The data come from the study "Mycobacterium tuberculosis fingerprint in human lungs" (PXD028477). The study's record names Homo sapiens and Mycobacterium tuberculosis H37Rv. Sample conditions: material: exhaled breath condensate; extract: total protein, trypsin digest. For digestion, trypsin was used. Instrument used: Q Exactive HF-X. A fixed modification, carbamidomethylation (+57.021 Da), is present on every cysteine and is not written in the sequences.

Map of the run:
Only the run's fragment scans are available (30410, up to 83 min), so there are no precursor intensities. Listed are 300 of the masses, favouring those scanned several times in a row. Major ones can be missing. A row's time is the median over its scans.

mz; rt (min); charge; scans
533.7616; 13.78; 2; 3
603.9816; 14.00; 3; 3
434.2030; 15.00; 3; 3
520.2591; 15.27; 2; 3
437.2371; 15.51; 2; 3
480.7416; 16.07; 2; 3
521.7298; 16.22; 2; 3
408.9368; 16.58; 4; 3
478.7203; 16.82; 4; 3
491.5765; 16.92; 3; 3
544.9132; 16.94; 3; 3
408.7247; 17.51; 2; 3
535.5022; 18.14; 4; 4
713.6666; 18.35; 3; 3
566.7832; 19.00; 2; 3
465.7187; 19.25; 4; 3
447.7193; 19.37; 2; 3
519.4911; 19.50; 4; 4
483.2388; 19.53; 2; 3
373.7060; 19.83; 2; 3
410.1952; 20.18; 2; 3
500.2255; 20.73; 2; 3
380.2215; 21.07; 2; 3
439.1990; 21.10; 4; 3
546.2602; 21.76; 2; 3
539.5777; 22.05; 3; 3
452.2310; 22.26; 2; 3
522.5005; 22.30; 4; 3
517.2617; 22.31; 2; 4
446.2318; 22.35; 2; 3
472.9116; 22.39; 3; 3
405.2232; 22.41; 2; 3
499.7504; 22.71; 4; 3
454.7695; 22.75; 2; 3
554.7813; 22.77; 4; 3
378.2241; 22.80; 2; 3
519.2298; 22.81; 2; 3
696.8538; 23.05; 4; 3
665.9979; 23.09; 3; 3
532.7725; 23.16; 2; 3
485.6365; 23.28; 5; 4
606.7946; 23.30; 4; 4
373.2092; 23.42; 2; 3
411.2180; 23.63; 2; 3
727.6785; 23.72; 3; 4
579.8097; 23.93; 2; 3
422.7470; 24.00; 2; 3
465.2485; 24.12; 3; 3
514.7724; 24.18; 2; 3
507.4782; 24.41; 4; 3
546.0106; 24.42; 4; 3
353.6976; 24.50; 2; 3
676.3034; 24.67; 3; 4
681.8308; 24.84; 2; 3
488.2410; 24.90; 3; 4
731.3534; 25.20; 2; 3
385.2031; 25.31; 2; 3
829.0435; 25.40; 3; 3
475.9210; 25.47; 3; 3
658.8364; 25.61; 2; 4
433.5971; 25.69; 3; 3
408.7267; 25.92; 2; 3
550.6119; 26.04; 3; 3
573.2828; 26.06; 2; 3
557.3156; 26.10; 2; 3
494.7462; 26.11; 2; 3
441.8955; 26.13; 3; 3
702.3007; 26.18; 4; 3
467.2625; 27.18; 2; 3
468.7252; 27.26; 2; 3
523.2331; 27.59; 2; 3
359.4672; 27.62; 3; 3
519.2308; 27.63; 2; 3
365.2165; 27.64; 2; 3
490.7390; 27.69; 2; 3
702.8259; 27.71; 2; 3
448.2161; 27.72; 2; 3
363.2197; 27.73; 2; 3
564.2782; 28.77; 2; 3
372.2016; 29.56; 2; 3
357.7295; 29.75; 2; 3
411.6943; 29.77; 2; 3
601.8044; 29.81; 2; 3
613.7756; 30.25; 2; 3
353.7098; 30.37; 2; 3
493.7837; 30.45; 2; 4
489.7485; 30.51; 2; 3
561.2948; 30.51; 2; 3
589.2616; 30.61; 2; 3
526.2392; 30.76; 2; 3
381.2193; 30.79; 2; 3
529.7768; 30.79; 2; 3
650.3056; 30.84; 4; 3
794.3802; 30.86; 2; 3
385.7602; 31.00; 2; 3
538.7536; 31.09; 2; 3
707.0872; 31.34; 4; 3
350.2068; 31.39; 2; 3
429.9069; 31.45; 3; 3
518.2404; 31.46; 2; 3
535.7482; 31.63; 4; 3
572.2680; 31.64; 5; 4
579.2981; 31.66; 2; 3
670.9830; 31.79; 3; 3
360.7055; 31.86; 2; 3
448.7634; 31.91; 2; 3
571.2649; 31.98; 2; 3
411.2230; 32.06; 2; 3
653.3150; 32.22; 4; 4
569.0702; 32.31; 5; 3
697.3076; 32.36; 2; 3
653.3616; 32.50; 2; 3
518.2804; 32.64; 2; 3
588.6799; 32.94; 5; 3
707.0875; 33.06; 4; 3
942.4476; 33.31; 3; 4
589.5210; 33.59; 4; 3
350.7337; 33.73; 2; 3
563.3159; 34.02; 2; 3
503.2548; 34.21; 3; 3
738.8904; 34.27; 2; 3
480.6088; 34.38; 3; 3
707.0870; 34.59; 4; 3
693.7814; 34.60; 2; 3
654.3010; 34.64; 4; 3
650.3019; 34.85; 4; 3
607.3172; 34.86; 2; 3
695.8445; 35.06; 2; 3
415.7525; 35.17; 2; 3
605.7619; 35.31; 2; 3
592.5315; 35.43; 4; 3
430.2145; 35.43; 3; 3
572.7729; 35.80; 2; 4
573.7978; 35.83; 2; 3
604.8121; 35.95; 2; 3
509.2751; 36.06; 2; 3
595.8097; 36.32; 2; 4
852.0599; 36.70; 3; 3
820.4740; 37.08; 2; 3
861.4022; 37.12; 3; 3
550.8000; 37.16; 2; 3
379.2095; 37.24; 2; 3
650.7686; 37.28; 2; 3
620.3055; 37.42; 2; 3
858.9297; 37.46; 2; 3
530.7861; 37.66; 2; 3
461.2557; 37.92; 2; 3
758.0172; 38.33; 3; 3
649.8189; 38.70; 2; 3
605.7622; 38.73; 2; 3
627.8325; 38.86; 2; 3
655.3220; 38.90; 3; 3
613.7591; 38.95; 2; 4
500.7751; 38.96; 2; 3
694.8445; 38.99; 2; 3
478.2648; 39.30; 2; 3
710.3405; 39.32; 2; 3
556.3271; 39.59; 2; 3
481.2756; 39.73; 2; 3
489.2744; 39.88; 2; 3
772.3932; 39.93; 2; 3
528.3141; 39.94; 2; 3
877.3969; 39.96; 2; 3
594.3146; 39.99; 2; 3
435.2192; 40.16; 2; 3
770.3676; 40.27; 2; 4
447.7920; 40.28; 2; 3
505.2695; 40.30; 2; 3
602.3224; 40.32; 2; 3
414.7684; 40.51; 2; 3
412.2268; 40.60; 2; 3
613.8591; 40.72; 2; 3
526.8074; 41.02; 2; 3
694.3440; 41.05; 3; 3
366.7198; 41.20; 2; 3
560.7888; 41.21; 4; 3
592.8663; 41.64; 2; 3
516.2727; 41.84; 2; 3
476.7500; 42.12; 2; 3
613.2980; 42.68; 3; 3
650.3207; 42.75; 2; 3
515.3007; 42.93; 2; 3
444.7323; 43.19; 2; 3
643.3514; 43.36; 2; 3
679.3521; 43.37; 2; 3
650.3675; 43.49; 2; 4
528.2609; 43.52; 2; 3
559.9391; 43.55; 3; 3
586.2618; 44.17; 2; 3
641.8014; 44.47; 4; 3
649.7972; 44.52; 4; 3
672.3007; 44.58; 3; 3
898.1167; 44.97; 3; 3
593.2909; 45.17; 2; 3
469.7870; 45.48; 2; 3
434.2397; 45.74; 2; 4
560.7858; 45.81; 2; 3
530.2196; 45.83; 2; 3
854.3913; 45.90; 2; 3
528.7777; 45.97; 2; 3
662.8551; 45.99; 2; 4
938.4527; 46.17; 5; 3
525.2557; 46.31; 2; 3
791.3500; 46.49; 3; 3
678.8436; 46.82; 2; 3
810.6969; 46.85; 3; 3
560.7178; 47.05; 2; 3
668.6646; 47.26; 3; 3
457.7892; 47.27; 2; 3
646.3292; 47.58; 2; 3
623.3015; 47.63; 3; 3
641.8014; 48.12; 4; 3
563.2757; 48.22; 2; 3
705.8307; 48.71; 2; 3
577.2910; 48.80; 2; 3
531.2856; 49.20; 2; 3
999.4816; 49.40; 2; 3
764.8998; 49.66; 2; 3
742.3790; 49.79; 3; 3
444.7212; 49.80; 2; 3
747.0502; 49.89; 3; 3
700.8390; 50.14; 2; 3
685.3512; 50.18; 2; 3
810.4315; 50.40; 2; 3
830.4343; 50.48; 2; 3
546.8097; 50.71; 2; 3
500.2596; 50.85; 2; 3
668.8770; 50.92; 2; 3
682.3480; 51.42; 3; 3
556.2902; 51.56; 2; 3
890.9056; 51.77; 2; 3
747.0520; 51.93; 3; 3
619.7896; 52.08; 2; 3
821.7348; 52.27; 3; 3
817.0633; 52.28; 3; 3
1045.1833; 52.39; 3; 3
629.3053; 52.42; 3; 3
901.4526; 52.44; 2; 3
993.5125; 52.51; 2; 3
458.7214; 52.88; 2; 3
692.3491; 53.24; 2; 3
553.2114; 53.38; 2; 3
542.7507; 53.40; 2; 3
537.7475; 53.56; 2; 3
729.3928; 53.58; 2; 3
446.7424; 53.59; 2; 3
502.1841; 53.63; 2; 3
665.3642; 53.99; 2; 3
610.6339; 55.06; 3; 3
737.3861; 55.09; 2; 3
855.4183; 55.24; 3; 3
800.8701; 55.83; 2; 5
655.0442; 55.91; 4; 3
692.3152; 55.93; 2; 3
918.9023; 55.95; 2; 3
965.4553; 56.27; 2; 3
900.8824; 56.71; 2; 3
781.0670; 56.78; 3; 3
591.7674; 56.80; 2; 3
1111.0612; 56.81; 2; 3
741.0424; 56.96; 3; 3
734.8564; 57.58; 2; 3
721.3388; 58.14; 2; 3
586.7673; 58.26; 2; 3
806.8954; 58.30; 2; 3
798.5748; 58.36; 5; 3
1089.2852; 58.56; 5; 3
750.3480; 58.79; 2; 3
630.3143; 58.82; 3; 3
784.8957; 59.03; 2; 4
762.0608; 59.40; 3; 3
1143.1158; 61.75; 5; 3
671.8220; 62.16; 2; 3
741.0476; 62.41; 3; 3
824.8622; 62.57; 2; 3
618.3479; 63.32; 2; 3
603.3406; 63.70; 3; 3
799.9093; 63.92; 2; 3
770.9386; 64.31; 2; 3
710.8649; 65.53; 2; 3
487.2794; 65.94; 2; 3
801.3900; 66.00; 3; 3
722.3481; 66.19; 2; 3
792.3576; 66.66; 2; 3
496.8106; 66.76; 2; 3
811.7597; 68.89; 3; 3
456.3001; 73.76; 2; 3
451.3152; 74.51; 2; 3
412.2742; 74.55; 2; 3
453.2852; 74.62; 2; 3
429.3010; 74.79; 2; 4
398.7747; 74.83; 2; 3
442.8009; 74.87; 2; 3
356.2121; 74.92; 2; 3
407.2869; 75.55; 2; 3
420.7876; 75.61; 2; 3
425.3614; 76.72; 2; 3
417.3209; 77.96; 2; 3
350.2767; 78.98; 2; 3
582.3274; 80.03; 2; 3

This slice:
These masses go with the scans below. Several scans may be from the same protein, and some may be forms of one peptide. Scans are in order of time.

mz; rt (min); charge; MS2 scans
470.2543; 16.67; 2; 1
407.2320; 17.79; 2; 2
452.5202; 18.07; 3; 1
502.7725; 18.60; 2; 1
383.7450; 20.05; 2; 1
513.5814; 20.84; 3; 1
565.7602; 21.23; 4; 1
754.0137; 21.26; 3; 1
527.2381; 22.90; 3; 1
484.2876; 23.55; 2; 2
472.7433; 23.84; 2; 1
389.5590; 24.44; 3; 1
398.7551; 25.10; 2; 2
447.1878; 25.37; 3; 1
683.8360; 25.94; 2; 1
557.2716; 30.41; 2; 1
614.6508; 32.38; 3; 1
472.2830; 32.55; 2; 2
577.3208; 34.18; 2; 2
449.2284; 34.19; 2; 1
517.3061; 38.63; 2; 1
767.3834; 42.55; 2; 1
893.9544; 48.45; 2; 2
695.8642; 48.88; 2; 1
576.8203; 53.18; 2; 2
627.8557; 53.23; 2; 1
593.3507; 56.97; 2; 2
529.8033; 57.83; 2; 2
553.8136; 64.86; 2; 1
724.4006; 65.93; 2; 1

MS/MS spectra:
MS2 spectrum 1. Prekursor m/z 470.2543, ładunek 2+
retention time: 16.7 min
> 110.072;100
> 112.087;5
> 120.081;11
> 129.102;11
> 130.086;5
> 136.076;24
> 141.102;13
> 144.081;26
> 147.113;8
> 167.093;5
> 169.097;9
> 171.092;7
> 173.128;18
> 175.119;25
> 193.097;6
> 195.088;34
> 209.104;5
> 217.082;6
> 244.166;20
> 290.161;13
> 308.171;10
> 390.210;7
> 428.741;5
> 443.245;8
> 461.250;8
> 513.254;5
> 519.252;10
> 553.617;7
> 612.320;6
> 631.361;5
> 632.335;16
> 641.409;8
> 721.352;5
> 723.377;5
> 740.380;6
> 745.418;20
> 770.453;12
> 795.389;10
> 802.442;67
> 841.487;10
Putative IDs:
1. HGLLEQSR: 99%
Source protein: Bifunctional enzyme CysN/CysC (cysNC, P9WNM5)
Matched peaks: 110.072 is imm H | 802.442 is y7 | 195.088 is b2 | 175.119 is y1 | 745.418 is y6 | 632.335 is y5 | 290.161 is b3-18 | 308.171 is b3 | 519.252 is y4 | 461.250 is p-18^2 | 390.210 is y3 | 167.093 is a2 | 112.087 is imm R-17

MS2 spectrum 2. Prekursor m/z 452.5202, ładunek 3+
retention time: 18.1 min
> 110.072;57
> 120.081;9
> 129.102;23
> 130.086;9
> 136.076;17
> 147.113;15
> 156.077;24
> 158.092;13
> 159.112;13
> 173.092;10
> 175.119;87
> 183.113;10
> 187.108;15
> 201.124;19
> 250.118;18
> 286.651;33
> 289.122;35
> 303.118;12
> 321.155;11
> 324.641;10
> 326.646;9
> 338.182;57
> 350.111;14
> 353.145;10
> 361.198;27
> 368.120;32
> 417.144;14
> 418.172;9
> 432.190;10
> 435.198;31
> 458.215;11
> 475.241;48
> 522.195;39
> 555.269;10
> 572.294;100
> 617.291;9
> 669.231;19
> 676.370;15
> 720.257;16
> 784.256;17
Putative IDs:
1. DDHPGM(+15.99)DPNWR: 99%
Source protein: Probable succinate dehydrogenase [iron-sulfur subunit] (Succinic dehydrogenase) (Rv0248c, O53670)
Matched peaks: 572.294 is y4 | 175.119 is y1 | 110.072 is imm H | 475.241 is y3 | 522.195 is b5 | 286.651 is y4^2 | 368.120 is b3 | 361.198 is y2 | 669.231 is b6 | 784.256 is b7 | 720.257 is b7-64 | 417.144 is PGM(+15.99)D internal | 350.111 is b3-18 | 158.092 is y1-17 | 458.215 is y3-17 | 555.269 is y4-17

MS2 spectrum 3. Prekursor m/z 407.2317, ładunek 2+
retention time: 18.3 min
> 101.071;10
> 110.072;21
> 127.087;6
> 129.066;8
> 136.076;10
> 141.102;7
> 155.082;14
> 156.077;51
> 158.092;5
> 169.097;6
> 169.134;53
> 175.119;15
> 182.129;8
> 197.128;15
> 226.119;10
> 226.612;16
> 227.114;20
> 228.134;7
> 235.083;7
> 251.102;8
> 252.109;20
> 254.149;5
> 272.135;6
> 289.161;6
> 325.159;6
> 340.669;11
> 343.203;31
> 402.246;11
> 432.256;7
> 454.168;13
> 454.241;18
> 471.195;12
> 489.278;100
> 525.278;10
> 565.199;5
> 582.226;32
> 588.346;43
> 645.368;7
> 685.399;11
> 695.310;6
Putative IDs:
1. AGPVSINR: 99%
Source protein: Probable conserved transmembrane protein (Rv1707, O33206)
Matched peaks: 489.278 is y4 | 588.346 is y5 | 343.203 is y6^2 | 175.119 is y1 | 685.399 is y6 | 402.246 is y3 | 226.119 is b3 | 101.071 is a2 | 129.066 is b2 | 272.135 is y2-17 | 289.161 is y2 | 158.092 is y1-17 | 254.149 is GPV internal

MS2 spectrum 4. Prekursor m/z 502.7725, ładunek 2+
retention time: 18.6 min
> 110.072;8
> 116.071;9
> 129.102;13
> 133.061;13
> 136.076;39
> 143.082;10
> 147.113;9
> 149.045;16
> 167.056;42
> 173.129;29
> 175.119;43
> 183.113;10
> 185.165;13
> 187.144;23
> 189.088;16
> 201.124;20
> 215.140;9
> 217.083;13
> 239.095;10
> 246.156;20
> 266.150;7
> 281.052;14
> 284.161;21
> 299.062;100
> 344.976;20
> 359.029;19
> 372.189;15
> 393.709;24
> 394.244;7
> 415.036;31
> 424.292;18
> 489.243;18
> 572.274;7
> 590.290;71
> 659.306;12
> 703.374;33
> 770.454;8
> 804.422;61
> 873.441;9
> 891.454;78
Putative IDs:
1. ISTLTNEAR: 99%
Source protein: CRISPR-associated endoribonuclease Cas6 (cas6, P9WPJ1)
Matched peaks: 891.454 is y8 | 590.290 is y5 | 804.422 is y7 | 175.119 is y1 | 703.374 is y6 | 173.129 is a2 | 393.709 is y7-18^2 | 187.144 is TL-28 internal | 284.161 is b3-18 | 201.124 is b2 | 246.156 is y2 | 489.243 is y4 | 189.088 is ST internal | 183.113 is b2-18 | 873.441 is y8-18 | 215.140 is TL internal | 572.274 is y5-18

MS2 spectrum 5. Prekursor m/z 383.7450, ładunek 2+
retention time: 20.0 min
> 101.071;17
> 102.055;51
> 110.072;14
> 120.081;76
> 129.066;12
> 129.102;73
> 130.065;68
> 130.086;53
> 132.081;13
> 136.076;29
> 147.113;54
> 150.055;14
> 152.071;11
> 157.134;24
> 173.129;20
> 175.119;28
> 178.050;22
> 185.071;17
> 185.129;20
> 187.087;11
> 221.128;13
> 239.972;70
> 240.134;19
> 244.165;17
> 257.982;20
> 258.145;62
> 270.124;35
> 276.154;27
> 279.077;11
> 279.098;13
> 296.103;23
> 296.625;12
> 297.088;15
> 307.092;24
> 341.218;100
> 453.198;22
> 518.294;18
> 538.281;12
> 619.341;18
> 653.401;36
Putative IDs:
1. IAQLPPK: 98%
Source protein: Biotin-dependent acetyl-/propionyl-coenzyme A carboxylase beta5 subunit (accD5, P9WQH7) (or a close relative)
Matched peaks: 341.218 is y3 | 129.102 is y1-18 | 147.113 is y1 | 130.086 is y1-17 | 653.401 is y6 | 157.134 is a2 | 185.129 is b2 | 244.165 is y2 | 101.071 is imm Q

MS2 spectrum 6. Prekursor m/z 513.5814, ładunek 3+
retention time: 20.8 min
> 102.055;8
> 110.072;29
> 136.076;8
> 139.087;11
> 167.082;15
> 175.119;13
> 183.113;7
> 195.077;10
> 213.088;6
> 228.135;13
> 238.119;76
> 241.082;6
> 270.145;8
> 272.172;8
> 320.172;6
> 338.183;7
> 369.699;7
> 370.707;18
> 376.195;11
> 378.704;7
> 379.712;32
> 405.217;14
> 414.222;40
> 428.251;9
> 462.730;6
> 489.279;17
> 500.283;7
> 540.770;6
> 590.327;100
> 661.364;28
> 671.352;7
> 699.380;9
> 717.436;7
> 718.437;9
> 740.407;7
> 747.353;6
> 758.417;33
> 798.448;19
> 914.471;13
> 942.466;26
Putative IDs:
1. EESLHPVGEDAVEK: 60%
Source protein: Biotin-dependent acetyl-/propionyl-coenzyme A carboxylase beta5 subunit (accD5, P9WQH7), if the peptide is right
Matched peaks: 110.072 is imm H | 428.251 is y4-18 | 102.055 is a1 | 241.082 is b2-18 | 747.353 is y7 | 540.770 is y10^2

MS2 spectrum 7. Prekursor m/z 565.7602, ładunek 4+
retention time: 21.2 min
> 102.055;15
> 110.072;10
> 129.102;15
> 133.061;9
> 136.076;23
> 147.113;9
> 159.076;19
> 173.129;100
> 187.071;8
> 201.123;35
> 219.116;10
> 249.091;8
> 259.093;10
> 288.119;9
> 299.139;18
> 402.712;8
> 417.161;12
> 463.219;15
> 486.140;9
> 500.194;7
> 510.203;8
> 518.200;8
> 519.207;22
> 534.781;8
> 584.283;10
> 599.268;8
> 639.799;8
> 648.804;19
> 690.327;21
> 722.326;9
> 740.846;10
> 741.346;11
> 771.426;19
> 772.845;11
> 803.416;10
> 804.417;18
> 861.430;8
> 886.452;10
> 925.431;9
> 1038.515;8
Putative IDs:
1. TVTGEEVTM(+15.99)EELGGAHTHM(+15.99)AK: 90%
Source protein: Biotin-dependent acetyl-/propionyl-coenzyme A carboxylase beta5 subunit (accD5, P9WQH7)
Matched peaks: 173.129 is a2 | 201.123 is b2 | 690.327 is y13-64^2 | 648.804 is y12^2 | 159.076 is TG internal | 804.417 is y8-64 | 463.219 is y9^2 | 102.055 is imm E | 129.102 is y1-18 | 417.161 is TGEE internal | 772.845 is y14^2 | 741.346 is y14-64^2 isotope | 740.846 is y14-64^2 | 110.072 is imm H | 584.283 is y11^2 | 259.093 is EE internal | 147.113 is y1 | 722.326 is y13^2 | 925.431 is y9 | 288.119 is TGE internal | 187.071 is GE internal | 599.268 is b6-18 | 249.091 is TM(+15.99) internal | 639.799 is y12-18^2 | 1038.515 is y10 | 861.430 is y9-64

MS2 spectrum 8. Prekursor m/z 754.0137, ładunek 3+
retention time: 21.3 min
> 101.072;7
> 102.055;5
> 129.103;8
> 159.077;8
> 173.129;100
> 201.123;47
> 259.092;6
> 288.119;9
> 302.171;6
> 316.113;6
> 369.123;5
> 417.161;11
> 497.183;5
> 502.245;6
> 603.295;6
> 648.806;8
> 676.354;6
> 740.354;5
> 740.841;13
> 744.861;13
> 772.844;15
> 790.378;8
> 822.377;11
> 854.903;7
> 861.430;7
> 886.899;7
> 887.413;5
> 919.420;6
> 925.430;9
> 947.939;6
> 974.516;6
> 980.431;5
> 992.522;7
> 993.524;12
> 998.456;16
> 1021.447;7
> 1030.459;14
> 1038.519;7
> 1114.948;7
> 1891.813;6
Same neutral mass as scan 7, in a different charge state and at about the same time. Shared peaks include scan 7's b2, y9, y10, y12^2 and y14^2.
Putative IDs:
1. TVTGEEVTM(+15.99)EELGGAHTHM(+15.99)AK: 99%
Source protein: Biotin-dependent acetyl-/propionyl-coenzyme A carboxylase beta5 subunit (accD5, P9WQH7)
Matched peaks: 173.129 is a2 | 201.123 is b2 | 998.456 is y19-64^2 | 772.844 is y14^2 | 1030.459 is y19^2 | 417.161 is TGEE internal | 822.377 is y15^2 | 288.119 is TGE internal | 925.430 is y9 | 159.077 is TG internal | 648.806 is y12^2 | 790.378 is y15-64^2 | 129.103 is y1-18 | 1021.447 is y19-18^2 | 854.903 is y16-64^2 | 861.430 is y9-64 | 886.899 is y16^2 | 1038.519 is y10 | 603.295 is y5 | 259.092 is EE internal | 974.516 is y10-64 | 502.245 is y4 | 302.171 is b3 | 676.354 is y6-64 | 316.113 is GEE internal | 102.055 is imm E | 740.354 is y6

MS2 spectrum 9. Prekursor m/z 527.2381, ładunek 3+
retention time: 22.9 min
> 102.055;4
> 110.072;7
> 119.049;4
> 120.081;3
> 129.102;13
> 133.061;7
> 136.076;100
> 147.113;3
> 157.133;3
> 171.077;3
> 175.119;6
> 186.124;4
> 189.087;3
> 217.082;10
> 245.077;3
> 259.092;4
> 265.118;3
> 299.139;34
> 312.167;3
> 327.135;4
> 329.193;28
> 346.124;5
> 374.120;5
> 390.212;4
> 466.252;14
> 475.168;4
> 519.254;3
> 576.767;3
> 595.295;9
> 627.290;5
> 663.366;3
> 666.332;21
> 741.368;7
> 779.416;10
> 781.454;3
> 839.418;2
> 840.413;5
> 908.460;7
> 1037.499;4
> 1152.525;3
Putative IDs:
1. YYTDEELAEHPGR: 99%
Source protein: Probable succinate dehydrogenase [iron-sulfur subunit] (Succinic dehydrogenase) (Rv0248c, O53670)
Matched peaks: 136.076 is imm Y | 299.139 is a2 | 329.193 is y3 | 666.332 is y6 | 466.252 is y4 | 779.416 is y7 | 217.082 is TD internal | 595.295 is y5 | 908.460 is y8 | 110.072 is imm H | 175.119 is y1 | 627.290 is y11^2 | 346.124 is TDE internal | 374.120 is DEE internal | 475.168 is TDEE internal | 1037.499 is y9 | 102.055 is imm E | 259.092 is EE internal | 327.135 is b2 | 390.212 is y7^2 | 189.087 is TD-28 internal | 576.767 is y10^2 | 245.077 is DE internal | 519.254 is y9^2 | 312.167 is y3-17 | 1152.525 is y10 | 265.118 is YT internal

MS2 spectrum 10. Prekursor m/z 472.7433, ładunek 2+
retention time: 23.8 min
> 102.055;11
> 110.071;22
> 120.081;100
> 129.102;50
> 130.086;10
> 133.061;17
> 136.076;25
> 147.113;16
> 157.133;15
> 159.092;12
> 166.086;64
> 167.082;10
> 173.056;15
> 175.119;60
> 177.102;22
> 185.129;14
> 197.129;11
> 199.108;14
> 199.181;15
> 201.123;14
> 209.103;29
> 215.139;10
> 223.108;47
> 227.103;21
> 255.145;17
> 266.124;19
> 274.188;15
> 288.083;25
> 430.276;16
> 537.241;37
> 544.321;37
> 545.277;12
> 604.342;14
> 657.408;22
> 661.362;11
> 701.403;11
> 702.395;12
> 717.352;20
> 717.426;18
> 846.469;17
Putative IDs:
1. DGDLNAAIR: 99%
Source protein: Iron-sulfur cluster carrier protein (mrp, P9WJN7)
Matched peaks: 175.119 is y1 | 544.321 is y5 | 288.083 is b3 | 657.408 is y6 | 430.276 is y4 | 173.056 is b2

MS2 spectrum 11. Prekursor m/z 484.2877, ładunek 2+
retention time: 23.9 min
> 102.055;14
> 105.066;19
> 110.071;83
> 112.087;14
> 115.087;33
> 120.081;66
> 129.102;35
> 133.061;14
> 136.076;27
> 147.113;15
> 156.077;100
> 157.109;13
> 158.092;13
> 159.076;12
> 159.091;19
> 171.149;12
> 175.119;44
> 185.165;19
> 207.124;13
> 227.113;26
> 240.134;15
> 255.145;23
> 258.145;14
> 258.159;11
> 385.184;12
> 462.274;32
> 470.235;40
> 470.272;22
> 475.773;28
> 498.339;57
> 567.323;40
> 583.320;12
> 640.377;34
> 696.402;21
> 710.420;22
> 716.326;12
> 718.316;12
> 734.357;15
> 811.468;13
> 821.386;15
Putative IDs:
1. RTPDLLPR: 99%
Source protein: Probable succinate dehydrogenase [iron-sulfur subunit] (Succinic dehydrogenase) (Rv0248c, O53670)
Matched peaks: 498.339 is y4 | 175.119 is y1 | 470.235 is b4 | 475.773 is p-17^2 | 255.145 is y2-17 | 710.420 is y6 | 696.402 is b6 | 112.087 is imm R-17 | 811.468 is y7 | 157.109 is y1-18 | 158.092 is y1-17 | 583.320 is b5 | 258.159 is b2

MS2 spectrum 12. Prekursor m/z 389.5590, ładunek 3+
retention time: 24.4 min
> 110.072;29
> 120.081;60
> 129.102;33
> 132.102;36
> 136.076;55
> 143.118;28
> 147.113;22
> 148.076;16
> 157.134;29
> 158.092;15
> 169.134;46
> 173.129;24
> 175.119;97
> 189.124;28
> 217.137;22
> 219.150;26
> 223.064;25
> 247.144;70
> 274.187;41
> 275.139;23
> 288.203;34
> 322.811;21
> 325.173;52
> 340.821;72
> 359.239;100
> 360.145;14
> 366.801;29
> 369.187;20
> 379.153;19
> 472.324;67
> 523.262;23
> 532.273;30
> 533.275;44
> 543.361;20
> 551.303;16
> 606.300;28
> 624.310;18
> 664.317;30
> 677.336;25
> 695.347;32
Putative IDs:
1. DRPPGTAIALR: 99%
Source protein: Uncharacterized protein (Rv0184, O07428)
Matched peaks: 359.239 is y3 | 175.119 is y1 | 472.324 is y4 | 288.203 is y2 | 695.347 is b7 | 606.300 is b6-18 | 677.336 is b7-18 | 523.262 is b5 | 369.187 is b3 | 543.361 is y5 | 624.310 is b6 | 158.092 is y1-17

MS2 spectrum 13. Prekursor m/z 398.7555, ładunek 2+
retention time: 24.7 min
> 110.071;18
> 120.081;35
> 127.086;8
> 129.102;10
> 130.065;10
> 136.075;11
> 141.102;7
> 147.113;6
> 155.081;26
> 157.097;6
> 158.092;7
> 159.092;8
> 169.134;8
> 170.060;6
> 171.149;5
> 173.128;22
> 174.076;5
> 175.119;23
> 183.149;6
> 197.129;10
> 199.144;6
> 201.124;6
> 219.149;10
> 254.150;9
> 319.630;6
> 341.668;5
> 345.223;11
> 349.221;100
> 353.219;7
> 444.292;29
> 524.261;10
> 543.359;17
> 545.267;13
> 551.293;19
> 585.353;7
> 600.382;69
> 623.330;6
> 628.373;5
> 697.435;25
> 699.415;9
Putative IDs:
1. VPGVVAVR: 99%
Source protein: Probable O-methyltransferase Omt (omt, O06551)
Matched peaks: 349.221 is y7^2 | 600.382 is y6 | 444.292 is y4 | 155.081 is PG internal | 697.435 is y7 | 175.119 is y1 | 543.359 is y5 | 345.223 is y3 | 129.102 is GV-28 internal | 197.129 is b2 | 254.150 is b3 | 127.086 is PG-28 internal | 169.134 is a2 | 158.092 is y1-17 | 353.219 is b4 | 157.097 is GV internal | 199.144 is VV internal | 171.149 is VV-28 internal

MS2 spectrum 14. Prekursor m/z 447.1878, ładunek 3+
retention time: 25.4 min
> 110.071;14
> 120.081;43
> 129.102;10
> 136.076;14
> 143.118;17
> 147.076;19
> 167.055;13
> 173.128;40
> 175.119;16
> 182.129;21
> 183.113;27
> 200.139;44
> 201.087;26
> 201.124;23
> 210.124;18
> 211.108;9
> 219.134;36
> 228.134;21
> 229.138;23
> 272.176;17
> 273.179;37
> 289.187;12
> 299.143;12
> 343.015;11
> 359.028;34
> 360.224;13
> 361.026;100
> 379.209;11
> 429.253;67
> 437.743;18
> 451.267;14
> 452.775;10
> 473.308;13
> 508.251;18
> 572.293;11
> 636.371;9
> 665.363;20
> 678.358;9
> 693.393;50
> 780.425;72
Putative IDs:
1. DDHPGMDPNWR: 60%
Source protein: Probable succinate dehydrogenase [iron-sulfur subunit] (Succinic dehydrogenase) (Rv0248c, O53670), if the peptide is right
Matched peaks: 175.119 is y1 | 110.071 is imm H | 572.293 is y4
Another precursor seems to contribute: LSGYLAAAK (2+), giving 201.124 is b2 | 289.187 is y3 | 360.224 is y4 | 473.308 is y5 | 636.371 is y6 | 693.393 is y7 | 780.425 is y8

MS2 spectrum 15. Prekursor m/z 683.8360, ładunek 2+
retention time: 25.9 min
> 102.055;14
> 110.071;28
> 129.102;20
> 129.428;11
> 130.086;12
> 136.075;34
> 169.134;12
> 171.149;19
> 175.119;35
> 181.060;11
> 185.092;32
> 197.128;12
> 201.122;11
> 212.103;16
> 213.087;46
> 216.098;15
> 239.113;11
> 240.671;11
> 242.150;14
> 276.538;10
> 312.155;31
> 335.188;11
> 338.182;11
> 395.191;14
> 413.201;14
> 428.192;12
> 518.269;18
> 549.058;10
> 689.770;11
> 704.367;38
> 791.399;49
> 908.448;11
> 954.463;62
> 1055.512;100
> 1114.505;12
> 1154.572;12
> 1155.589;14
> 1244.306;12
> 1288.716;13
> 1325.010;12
Putative IDs:
1. DPVTYSSVTGGQR: 99%
Source protein: Putative cytochrome P450 126 (cyp126, P9WPN9)
Matched peaks: 1055.512 is y10 | 954.463 is y9 | 791.399 is y8 | 213.087 is b2 | 704.367 is y7 | 175.119 is y1 | 136.075 is imm Y | 185.092 is a2 | 312.155 is b3 | 518.269 is y5 | 216.098 is TGG internal | 395.191 is b4-18 | 413.201 is b4 | 197.128 is PV internal | 1154.572 is y11 | 169.134 is PV-28 internal | 201.122 is VT internal

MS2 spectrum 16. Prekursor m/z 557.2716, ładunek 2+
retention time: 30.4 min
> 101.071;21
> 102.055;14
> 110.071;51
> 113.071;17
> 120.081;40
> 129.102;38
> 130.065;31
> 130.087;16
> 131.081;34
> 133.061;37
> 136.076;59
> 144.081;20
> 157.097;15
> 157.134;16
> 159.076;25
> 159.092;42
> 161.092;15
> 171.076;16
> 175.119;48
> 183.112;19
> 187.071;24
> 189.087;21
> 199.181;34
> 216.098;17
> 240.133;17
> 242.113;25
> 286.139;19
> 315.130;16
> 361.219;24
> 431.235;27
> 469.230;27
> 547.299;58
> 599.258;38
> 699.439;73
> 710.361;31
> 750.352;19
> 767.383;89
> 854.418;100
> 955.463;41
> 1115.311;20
Putative IDs:
1. GTTSGYWSVR: 99%
Source protein: Conserved protein (Rv1056, O53404)
Matched peaks: 854.418 is y7 | 767.383 is y6 | 136.076 is imm Y | 547.299 is y4 | 175.119 is y1 | 159.092 is imm W | 955.463 is y8 | 131.081 is a2 | 710.361 is y5 | 469.230 is y8-18^2 | 159.076 is b2 | 242.113 is b3-18 | 361.219 is y3 | 189.087 is TS internal | 750.352 is y6-17 | 171.076 is TS-18 internal | 161.092 is TS-28 internal

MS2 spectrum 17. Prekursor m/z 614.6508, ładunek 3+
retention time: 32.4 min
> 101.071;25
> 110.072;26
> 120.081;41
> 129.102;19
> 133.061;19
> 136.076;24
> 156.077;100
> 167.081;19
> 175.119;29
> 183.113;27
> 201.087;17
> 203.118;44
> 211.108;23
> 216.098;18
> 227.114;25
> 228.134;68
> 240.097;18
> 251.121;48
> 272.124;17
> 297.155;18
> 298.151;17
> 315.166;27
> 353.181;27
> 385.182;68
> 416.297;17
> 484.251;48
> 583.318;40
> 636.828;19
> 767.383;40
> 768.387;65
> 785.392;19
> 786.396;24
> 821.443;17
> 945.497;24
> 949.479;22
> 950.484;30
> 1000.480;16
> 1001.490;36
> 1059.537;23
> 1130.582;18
Putative IDs:
1. QQLAEAAANGEDIDKLR: 90%
Source protein: Biotin-dependent acetyl-/propionyl-coenzyme A carboxylase beta5 subunit (accD5, P9WQH7)
Matched peaks: 175.119 is y1 | 353.181 is b3-17 | 101.071 is a1 | 945.497 is y8 | 1059.537 is y9 | 636.828 is y12^2 | 240.097 is b2-17 | 1130.582 is y10 | 416.297 is y3

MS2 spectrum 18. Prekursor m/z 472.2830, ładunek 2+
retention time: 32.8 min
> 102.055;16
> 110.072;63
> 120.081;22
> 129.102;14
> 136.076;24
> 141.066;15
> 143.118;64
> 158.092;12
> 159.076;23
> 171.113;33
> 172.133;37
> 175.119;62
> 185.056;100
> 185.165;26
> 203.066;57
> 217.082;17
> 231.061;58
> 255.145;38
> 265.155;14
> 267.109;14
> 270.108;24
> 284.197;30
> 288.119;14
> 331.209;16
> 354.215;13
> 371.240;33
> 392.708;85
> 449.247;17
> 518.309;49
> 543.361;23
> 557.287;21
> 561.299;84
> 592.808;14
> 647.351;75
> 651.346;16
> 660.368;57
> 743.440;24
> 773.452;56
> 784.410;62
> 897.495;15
Putative IDs:
1. GILVTEGVR: 99%
Source protein: Probable succinate dehydrogenase [iron-sulfur subunit] (Succinic dehydrogenase) (Rv0248c, O53670)
Matched peaks: 561.299 is y5 | 143.118 is a2 | 175.119 is y1 | 660.368 is y6 | 773.452 is y7 | 171.113 is b2 | 284.197 is b3 | 270.108 is TEG-18 internal | 102.055 is imm E | 331.209 is y3 | 288.119 is TEG internal | 158.092 is y1-17
Another precursor seems to contribute: DDASEIHEFPVR (3+), giving 231.061 is b2 | 371.240 is y3 | 518.309 is y4 | 647.351 is y5 | 784.410 is y6 | 897.495 is y7

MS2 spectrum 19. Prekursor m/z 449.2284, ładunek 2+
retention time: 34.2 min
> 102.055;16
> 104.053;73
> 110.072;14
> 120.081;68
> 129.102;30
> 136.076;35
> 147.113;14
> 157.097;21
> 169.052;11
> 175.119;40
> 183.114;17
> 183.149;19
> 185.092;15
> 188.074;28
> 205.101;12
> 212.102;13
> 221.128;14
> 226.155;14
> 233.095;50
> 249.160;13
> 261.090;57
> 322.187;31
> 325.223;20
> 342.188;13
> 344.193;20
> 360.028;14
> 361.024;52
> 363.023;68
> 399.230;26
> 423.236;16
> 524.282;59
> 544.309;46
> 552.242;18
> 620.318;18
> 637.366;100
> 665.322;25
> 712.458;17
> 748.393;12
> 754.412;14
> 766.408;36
Putative IDs:
1. MEITTFR: 99%
Source protein: Probable poly(A) polymerase PcnA (Polynucleotide adenylyltransferase) (NTP polymerase) (RNA adenylating enzyme) (Poly(A) polymerase) (pcnA, L7N672)
Matched peaks: 637.366 is y5 | 104.053 is imm M | 120.081 is imm F | 524.282 is y4 | 261.090 is b2 | 233.095 is a2 | 175.119 is y1 | 766.408 is y6 | 322.187 is y2 | 423.236 is y3 | 102.055 is imm E | 748.393 is y6-18

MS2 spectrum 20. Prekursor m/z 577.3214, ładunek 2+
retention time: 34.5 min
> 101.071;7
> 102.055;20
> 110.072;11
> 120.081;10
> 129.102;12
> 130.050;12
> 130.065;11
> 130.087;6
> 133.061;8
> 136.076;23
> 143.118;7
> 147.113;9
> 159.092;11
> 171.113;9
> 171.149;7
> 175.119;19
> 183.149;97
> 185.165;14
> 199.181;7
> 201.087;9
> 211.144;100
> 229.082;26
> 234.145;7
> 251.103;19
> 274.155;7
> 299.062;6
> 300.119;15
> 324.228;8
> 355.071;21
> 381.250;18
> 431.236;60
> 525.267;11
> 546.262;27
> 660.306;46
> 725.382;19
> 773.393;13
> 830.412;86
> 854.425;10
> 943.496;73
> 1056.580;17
Putative IDs:
1. PLIGINDGAGAR: 99%
Source protein: Biotin-dependent acetyl-/propionyl-coenzyme A carboxylase beta5 subunit (accD5, P9WQH7)
Matched peaks: 211.144 is b2 | 183.149 is a2 | 830.412 is y9 | 943.496 is y10 | 431.236 is y5 | 660.306 is y7 | 546.262 is y6 | 175.119 is y1 | 381.250 is b4 | 1056.580 is y11 | 773.393 is y8 | 171.113 is IG internal | 324.228 is b3 | 143.118 is IG-28 internal

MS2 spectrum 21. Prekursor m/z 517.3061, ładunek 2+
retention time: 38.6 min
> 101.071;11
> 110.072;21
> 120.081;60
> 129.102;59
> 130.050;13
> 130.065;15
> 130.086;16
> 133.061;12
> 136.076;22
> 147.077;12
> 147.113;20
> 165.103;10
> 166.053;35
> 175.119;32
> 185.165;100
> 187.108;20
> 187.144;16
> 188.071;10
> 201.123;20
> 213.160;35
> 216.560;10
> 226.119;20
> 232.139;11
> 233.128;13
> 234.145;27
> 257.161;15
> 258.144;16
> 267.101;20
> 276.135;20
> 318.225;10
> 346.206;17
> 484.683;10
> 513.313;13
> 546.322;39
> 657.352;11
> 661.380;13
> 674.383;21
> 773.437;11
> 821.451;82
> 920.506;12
Putative IDs:
1. LVFQSLAQK: 99%
Source protein: CRISPR-associated endoribonuclease Cas6 (cas6, P9WPJ1)
Matched peaks: 185.165 is a2 | 821.451 is y7 | 120.081 is imm F | 129.102 is y1-18 | 546.322 is y5 | 213.160 is b2 | 674.383 is y6 | 147.113 is y1 | 276.135 is FQ internal | 201.123 is SL internal | 346.206 is y3 | 258.144 is y2-17 | 130.086 is y1-17 | 257.161 is y2-18 | 101.071 is imm Q | 657.352 is y6-17

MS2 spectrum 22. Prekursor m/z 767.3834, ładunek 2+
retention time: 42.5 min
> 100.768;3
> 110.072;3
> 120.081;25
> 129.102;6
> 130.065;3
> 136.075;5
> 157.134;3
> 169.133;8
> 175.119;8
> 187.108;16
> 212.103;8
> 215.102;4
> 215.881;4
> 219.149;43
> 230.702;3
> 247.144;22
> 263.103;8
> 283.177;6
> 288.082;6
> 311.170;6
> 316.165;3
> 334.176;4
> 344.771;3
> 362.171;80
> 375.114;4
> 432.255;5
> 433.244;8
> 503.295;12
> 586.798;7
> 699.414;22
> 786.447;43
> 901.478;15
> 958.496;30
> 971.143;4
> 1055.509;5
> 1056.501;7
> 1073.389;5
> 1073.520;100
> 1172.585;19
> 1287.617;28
Putative IDs:
1. VFDVDGDSPVAGTVR: 99%
Source protein: Conserved protein (Rv1056, O53404)
Matched peaks: 1073.520 is y11 | 362.171 is b3 | 219.149 is a2 | 786.447 is y8 | 958.496 is y10 | 1287.617 is y13 | 120.081 is imm F | 699.414 is y7 | 247.144 is b2 | 1172.585 is y12 | 187.108 is DV-28 internal | 901.478 is y9 | 503.295 is y5 | 175.119 is y1 | 263.103 is FD internal | 1056.501 is y11-17 | 586.798 is y12^2 | 288.082 is DGD internal | 432.255 is y4 | 1055.509 is y11-18 | 375.114 is DGDS internal | 215.102 is DV internal | 334.176 is a3

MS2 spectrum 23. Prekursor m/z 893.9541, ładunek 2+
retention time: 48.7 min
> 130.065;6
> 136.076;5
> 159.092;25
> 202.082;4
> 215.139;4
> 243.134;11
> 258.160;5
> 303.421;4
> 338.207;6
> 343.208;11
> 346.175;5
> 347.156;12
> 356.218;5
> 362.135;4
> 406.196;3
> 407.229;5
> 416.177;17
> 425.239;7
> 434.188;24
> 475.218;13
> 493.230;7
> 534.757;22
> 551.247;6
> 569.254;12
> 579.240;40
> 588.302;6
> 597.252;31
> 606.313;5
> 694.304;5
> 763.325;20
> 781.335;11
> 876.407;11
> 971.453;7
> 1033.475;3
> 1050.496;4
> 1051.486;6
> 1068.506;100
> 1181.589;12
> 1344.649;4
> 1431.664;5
Putative IDs:
1. ELLSYLPPNNSTDAPR: 90%
Source protein: Biotin-dependent acetyl-/propionyl-coenzyme A carboxylase beta5 subunit (accD5, P9WQH7)
Matched peaks: 1068.506 is y10 | 534.757 is y10^2 | 1181.589 is y11 | 343.208 is y3 | 243.134 is b2 | 425.239 is b4-18 | 971.453 is y9 | 1051.486 is y10-17 | 338.207 is b3-18 | 588.302 is b5-18 | 356.218 is b3 | 136.076 is imm Y | 606.313 is b5 | 1050.496 is y10-18 | 202.082 is NS internal | 1344.649 is y12 | 215.139 is a2

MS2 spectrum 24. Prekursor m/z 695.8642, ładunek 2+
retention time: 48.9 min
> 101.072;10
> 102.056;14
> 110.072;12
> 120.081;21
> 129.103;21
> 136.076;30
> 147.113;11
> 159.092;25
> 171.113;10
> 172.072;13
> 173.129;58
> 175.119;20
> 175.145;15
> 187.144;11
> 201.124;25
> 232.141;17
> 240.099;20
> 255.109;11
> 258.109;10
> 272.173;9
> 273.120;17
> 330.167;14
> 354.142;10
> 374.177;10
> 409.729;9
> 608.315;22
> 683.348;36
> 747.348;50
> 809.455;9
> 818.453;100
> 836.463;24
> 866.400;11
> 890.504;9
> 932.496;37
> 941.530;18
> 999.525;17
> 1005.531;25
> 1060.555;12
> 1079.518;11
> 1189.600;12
Putative IDs:
1. SLEQNPLSQFAR picked at isotope +1: 99%
Source protein: CRISPR-associated endoribonuclease Cas6 (cas6, P9WPJ1)
Matched peaks: 818.453 is y7 | 173.129 is a2 | 932.496 is y8 | 201.124 is b2 | 608.315 is y5 | 120.081 is imm F | 240.099 is EQ-18 internal | 175.119 is y1 | 102.056 is imm E | 330.167 is b3 | 1060.555 is y9 | 1189.600 is y10 | 258.109 is EQ internal | 101.072 is imm Q | 409.729 is y7^2

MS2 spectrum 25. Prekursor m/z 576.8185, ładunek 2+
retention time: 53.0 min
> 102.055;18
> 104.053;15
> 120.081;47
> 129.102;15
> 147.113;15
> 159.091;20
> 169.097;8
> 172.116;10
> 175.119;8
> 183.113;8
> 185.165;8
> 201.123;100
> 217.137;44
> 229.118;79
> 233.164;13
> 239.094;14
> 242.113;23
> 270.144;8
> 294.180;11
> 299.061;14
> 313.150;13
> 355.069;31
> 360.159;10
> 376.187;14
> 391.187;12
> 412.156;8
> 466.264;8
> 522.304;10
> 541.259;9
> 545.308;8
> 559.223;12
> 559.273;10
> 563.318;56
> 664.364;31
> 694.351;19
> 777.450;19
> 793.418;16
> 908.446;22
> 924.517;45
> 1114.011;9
Putative IDs:
1. VEFLTPTAFK: 99%
Source protein: CRISPR-associated endoribonuclease Cas6 (cas6, P9WPJ1)
Matched peaks: 201.123 is a2 | 229.118 is b2 | 563.318 is y5 | 120.081 is imm F | 924.517 is y8 | 664.364 is y6 | 777.450 is y7 | 102.055 is imm E | 147.113 is y1 | 129.102 is y1-18 | 376.187 is b3 | 294.180 is y2 | 545.308 is y5-18 | 270.144 is PTA internal | 466.264 is y4

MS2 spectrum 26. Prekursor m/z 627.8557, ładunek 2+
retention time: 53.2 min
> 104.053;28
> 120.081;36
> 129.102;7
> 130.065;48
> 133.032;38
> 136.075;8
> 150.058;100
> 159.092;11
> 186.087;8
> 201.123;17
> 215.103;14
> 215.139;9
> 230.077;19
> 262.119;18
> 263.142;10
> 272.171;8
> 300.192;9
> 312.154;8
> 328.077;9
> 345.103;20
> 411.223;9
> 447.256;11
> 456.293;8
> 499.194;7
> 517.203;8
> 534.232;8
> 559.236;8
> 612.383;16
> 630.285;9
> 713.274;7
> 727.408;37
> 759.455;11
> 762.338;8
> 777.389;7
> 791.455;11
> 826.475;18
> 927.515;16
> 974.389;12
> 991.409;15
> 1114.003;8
Putative IDs:
1. VDLTVDGVALPR: 99%
Source protein: Conserved protein (Rv1056, O53404)
Matched peaks: 727.408 is y7 | 826.475 is y8 | 612.383 is y6 | 927.515 is y9 | 215.103 is b2 | 411.223 is b4-18 | 300.192 is a3 | 456.293 is y4 | 272.171 is y2

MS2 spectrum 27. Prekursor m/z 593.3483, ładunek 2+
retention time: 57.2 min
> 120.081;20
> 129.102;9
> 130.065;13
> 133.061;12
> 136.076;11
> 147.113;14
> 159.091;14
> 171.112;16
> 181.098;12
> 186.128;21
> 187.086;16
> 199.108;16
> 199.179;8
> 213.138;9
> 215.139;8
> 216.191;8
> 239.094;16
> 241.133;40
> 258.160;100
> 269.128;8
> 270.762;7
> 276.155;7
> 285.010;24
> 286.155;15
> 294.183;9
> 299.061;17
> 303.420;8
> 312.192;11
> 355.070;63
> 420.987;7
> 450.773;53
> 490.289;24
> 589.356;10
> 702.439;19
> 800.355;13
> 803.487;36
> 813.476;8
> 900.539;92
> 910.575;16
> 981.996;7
Putative IDs:
1. WVPTLVTLEK: 99%
Source protein: Probable acyl-CoA dehydrogenase FadE21 (fadE21, I6XFA9)
Matched peaks: 258.160 is a2 | 900.539 is y8 | 450.773 is y8^2 | 803.487 is y7 | 490.289 is y4 | 702.439 is y6 | 171.112 is PT-28 internal | 199.108 is PT internal | 286.155 is b2 | 159.091 is imm W | 147.113 is y1 | 181.098 is PT-18 internal | 312.192 is PTL internal | 589.356 is y5 | 129.102 is y1-18 | 294.183 is PTL-18 internal | 215.139 is TL internal | 276.155 is y2

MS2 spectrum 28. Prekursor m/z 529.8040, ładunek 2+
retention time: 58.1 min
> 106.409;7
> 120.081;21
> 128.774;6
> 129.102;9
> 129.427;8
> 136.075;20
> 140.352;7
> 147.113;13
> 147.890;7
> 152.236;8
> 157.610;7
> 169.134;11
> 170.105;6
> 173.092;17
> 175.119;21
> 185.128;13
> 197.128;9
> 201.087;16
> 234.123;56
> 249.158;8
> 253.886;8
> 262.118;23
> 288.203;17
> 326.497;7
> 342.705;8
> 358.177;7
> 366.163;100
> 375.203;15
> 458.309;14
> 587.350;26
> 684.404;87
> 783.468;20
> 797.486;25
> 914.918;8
Putative IDs:
1. NFLPELGLR: 99%
Source protein: 2-oxoglutarate oxidoreductase subunit KorB (korB, O53181)
Matched peaks: 684.404 is y6 | 234.123 is a2 | 587.350 is y5 | 797.486 is y7 | 262.118 is b2 | 120.081 is imm F | 175.119 is y1 | 288.203 is y2 | 375.203 is b3 | 458.309 is y4 | 342.705 is y6^2 | 358.177 is b3-17

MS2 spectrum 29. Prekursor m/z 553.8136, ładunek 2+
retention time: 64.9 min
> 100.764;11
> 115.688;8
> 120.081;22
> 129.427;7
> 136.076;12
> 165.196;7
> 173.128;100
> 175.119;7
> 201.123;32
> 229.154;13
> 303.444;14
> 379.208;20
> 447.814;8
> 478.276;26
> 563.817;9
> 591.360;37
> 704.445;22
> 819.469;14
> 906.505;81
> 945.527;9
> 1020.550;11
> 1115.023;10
Putative IDs:
1. SLSDLLVFGR: 99%
Source protein: Probable succinate dehydrogenase [iron-sulfur subunit] (Succinic dehydrogenase) (Rv0248c, O53670)
Matched peaks: 173.128 is a2 | 906.505 is y8 | 591.360 is y5 | 201.123 is b2 | 478.276 is y4 | 120.081 is imm F | 704.445 is y6 | 379.208 is y3 | 819.469 is y7 | 175.119 is y1

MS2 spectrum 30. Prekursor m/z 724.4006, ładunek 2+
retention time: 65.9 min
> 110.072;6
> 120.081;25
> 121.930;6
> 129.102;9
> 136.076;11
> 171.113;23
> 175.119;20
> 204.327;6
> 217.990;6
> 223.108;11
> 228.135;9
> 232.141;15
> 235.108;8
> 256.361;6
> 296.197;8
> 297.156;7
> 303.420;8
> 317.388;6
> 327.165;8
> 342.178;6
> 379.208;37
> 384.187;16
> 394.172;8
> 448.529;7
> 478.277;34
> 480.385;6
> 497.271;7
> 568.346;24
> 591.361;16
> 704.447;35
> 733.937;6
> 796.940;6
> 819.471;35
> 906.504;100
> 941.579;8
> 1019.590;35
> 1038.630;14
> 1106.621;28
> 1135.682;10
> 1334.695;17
Against scan 29, the neutral mass is about 341.17 Da heavier. The peaks in common include scan 29's y1, y3, y4, y5, y6, y7 and y8.
Putative IDs:
1. LGGNSLSDLLVFGR: 99%
Source protein: Probable succinate dehydrogenase [iron-sulfur subunit] (Succinic dehydrogenase) (Rv0248c, O53670)
Matched peaks: 906.504 is y8 | 379.208 is y3 | 819.471 is y7 | 1019.590 is y9 | 704.447 is y6 | 478.277 is y4 | 1106.621 is y10 | 120.081 is imm F | 171.113 is b2 | 175.119 is y1 | 1334.695 is y13 | 591.361 is y5 | 232.141 is y2 | 228.135 is b3 | 342.178 is b4

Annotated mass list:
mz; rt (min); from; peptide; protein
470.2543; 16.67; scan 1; HGLLEQSR; cysNC
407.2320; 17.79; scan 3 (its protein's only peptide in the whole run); AGPVSINR; Probable conserved transmembrane protein (O33206) (rests on one peptide)
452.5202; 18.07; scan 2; DDHPGM(+15.99)DPNWR; Probable succinate dehydrogenase [iron-sulfur subunit] (Succinic dehydrogenase) (O53670)
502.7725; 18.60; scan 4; ISTLTNEAR; cas6
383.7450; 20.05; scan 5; IAQLPPK; accD5 (or a close relative)
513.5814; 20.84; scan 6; EESLHPVGEDAVEK (uncertain); accD5, if the peptide is right
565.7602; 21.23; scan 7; TVTGEEVTM(+15.99)EELGGAHTHM(+15.99)AK; accD5
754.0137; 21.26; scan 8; TVTGEEVTM(+15.99)EELGGAHTHM(+15.99)AK; accD5
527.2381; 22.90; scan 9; YYTDEELAEHPGR; Probable succinate dehydrogenase [iron-sulfur subunit] (Succinic dehydrogenase) (O53670)
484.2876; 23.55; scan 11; RTPDLLPR; Probable succinate dehydrogenase [iron-sulfur subunit] (Succinic dehydrogenase) (O53670)
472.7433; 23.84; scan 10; DGDLNAAIR; mrp
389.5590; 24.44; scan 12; DRPPGTAIALR; Uncharacterized protein (O07428)
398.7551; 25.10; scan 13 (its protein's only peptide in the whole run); VPGVVAVR; omt (rests on one peptide)
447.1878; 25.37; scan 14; DDHPGMDPNWR (uncertain); Probable succinate dehydrogenase [iron-sulfur subunit] (Succinic dehydrogenase) (O53670), if the peptide is right
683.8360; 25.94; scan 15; DPVTYSSVTGGQR; cyp126
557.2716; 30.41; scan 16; GTTSGYWSVR; Conserved protein (O53404)
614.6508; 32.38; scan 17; QQLAEAAANGEDIDKLR; accD5
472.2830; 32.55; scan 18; GILVTEGVR; Probable succinate dehydrogenase [iron-sulfur subunit] (Succinic dehydrogenase) (O53670)
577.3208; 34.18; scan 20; PLIGINDGAGAR; accD5
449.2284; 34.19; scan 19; MEITTFR; pcnA
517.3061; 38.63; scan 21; LVFQSLAQK; cas6
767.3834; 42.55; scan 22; VFDVDGDSPVAGTVR; Conserved protein (O53404)
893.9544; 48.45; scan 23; ELLSYLPPNNSTDAPR; accD5
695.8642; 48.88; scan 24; SLEQNPLSQFAR picked at isotope +1; cas6
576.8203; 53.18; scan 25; VEFLTPTAFK; cas6
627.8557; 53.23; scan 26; VDLTVDGVALPR; Conserved protein (O53404)
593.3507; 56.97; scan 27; WVPTLVTLEK; fadE21
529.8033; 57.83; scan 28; NFLPELGLR; korB
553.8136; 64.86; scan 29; SLSDLLVFGR; Probable succinate dehydrogenase [iron-sulfur subunit] (Succinic dehydrogenase) (O53670)
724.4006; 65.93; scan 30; LGGNSLSDLLVFGR; Probable succinate dehydrogenase [iron-sulfur subunit] (Succinic dehydrogenase) (O53670)

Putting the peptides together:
- Scans 2, 9, 11, 18, 29 and 30: 6 peptides of Probable succinate dehydrogenase [iron-sulfur subunit] (Succinic dehydrogenase) (Rv0248c, O53670). These scans cover residues 261-269, 315-322, 424-437, 570-580 and 632-644 of its 646 residues. Scan 14 may belong here too.
- Scans 4, 21, 24 and 25: 4 peptides of CRISPR-associated endoribonuclease Cas6 (cas6, P9WPJ1). These scans cover residues 122-130, 160-171, 184-193 and 206-214 of its 314 residues.
- Scans 5, 7, 8, 17, 20 and 23: 5 peptides of Biotin-dependent acetyl-/propionyl-coenzyme A carboxylase beta5 subunit (accD5, P9WQH7). These scans cover residues 145-156, 224-244, 264-279, 472-488 and 535-541 of its 548 residues. 1 of the peptides could also come from a close relative. Scan 6 may belong here too.
- Scans 16, 22 and 26: 3 peptides of Conserved protein (Rv1056, O53404). These scans cover residues 93-107, 194-203 and 237-248 of its 254 residues.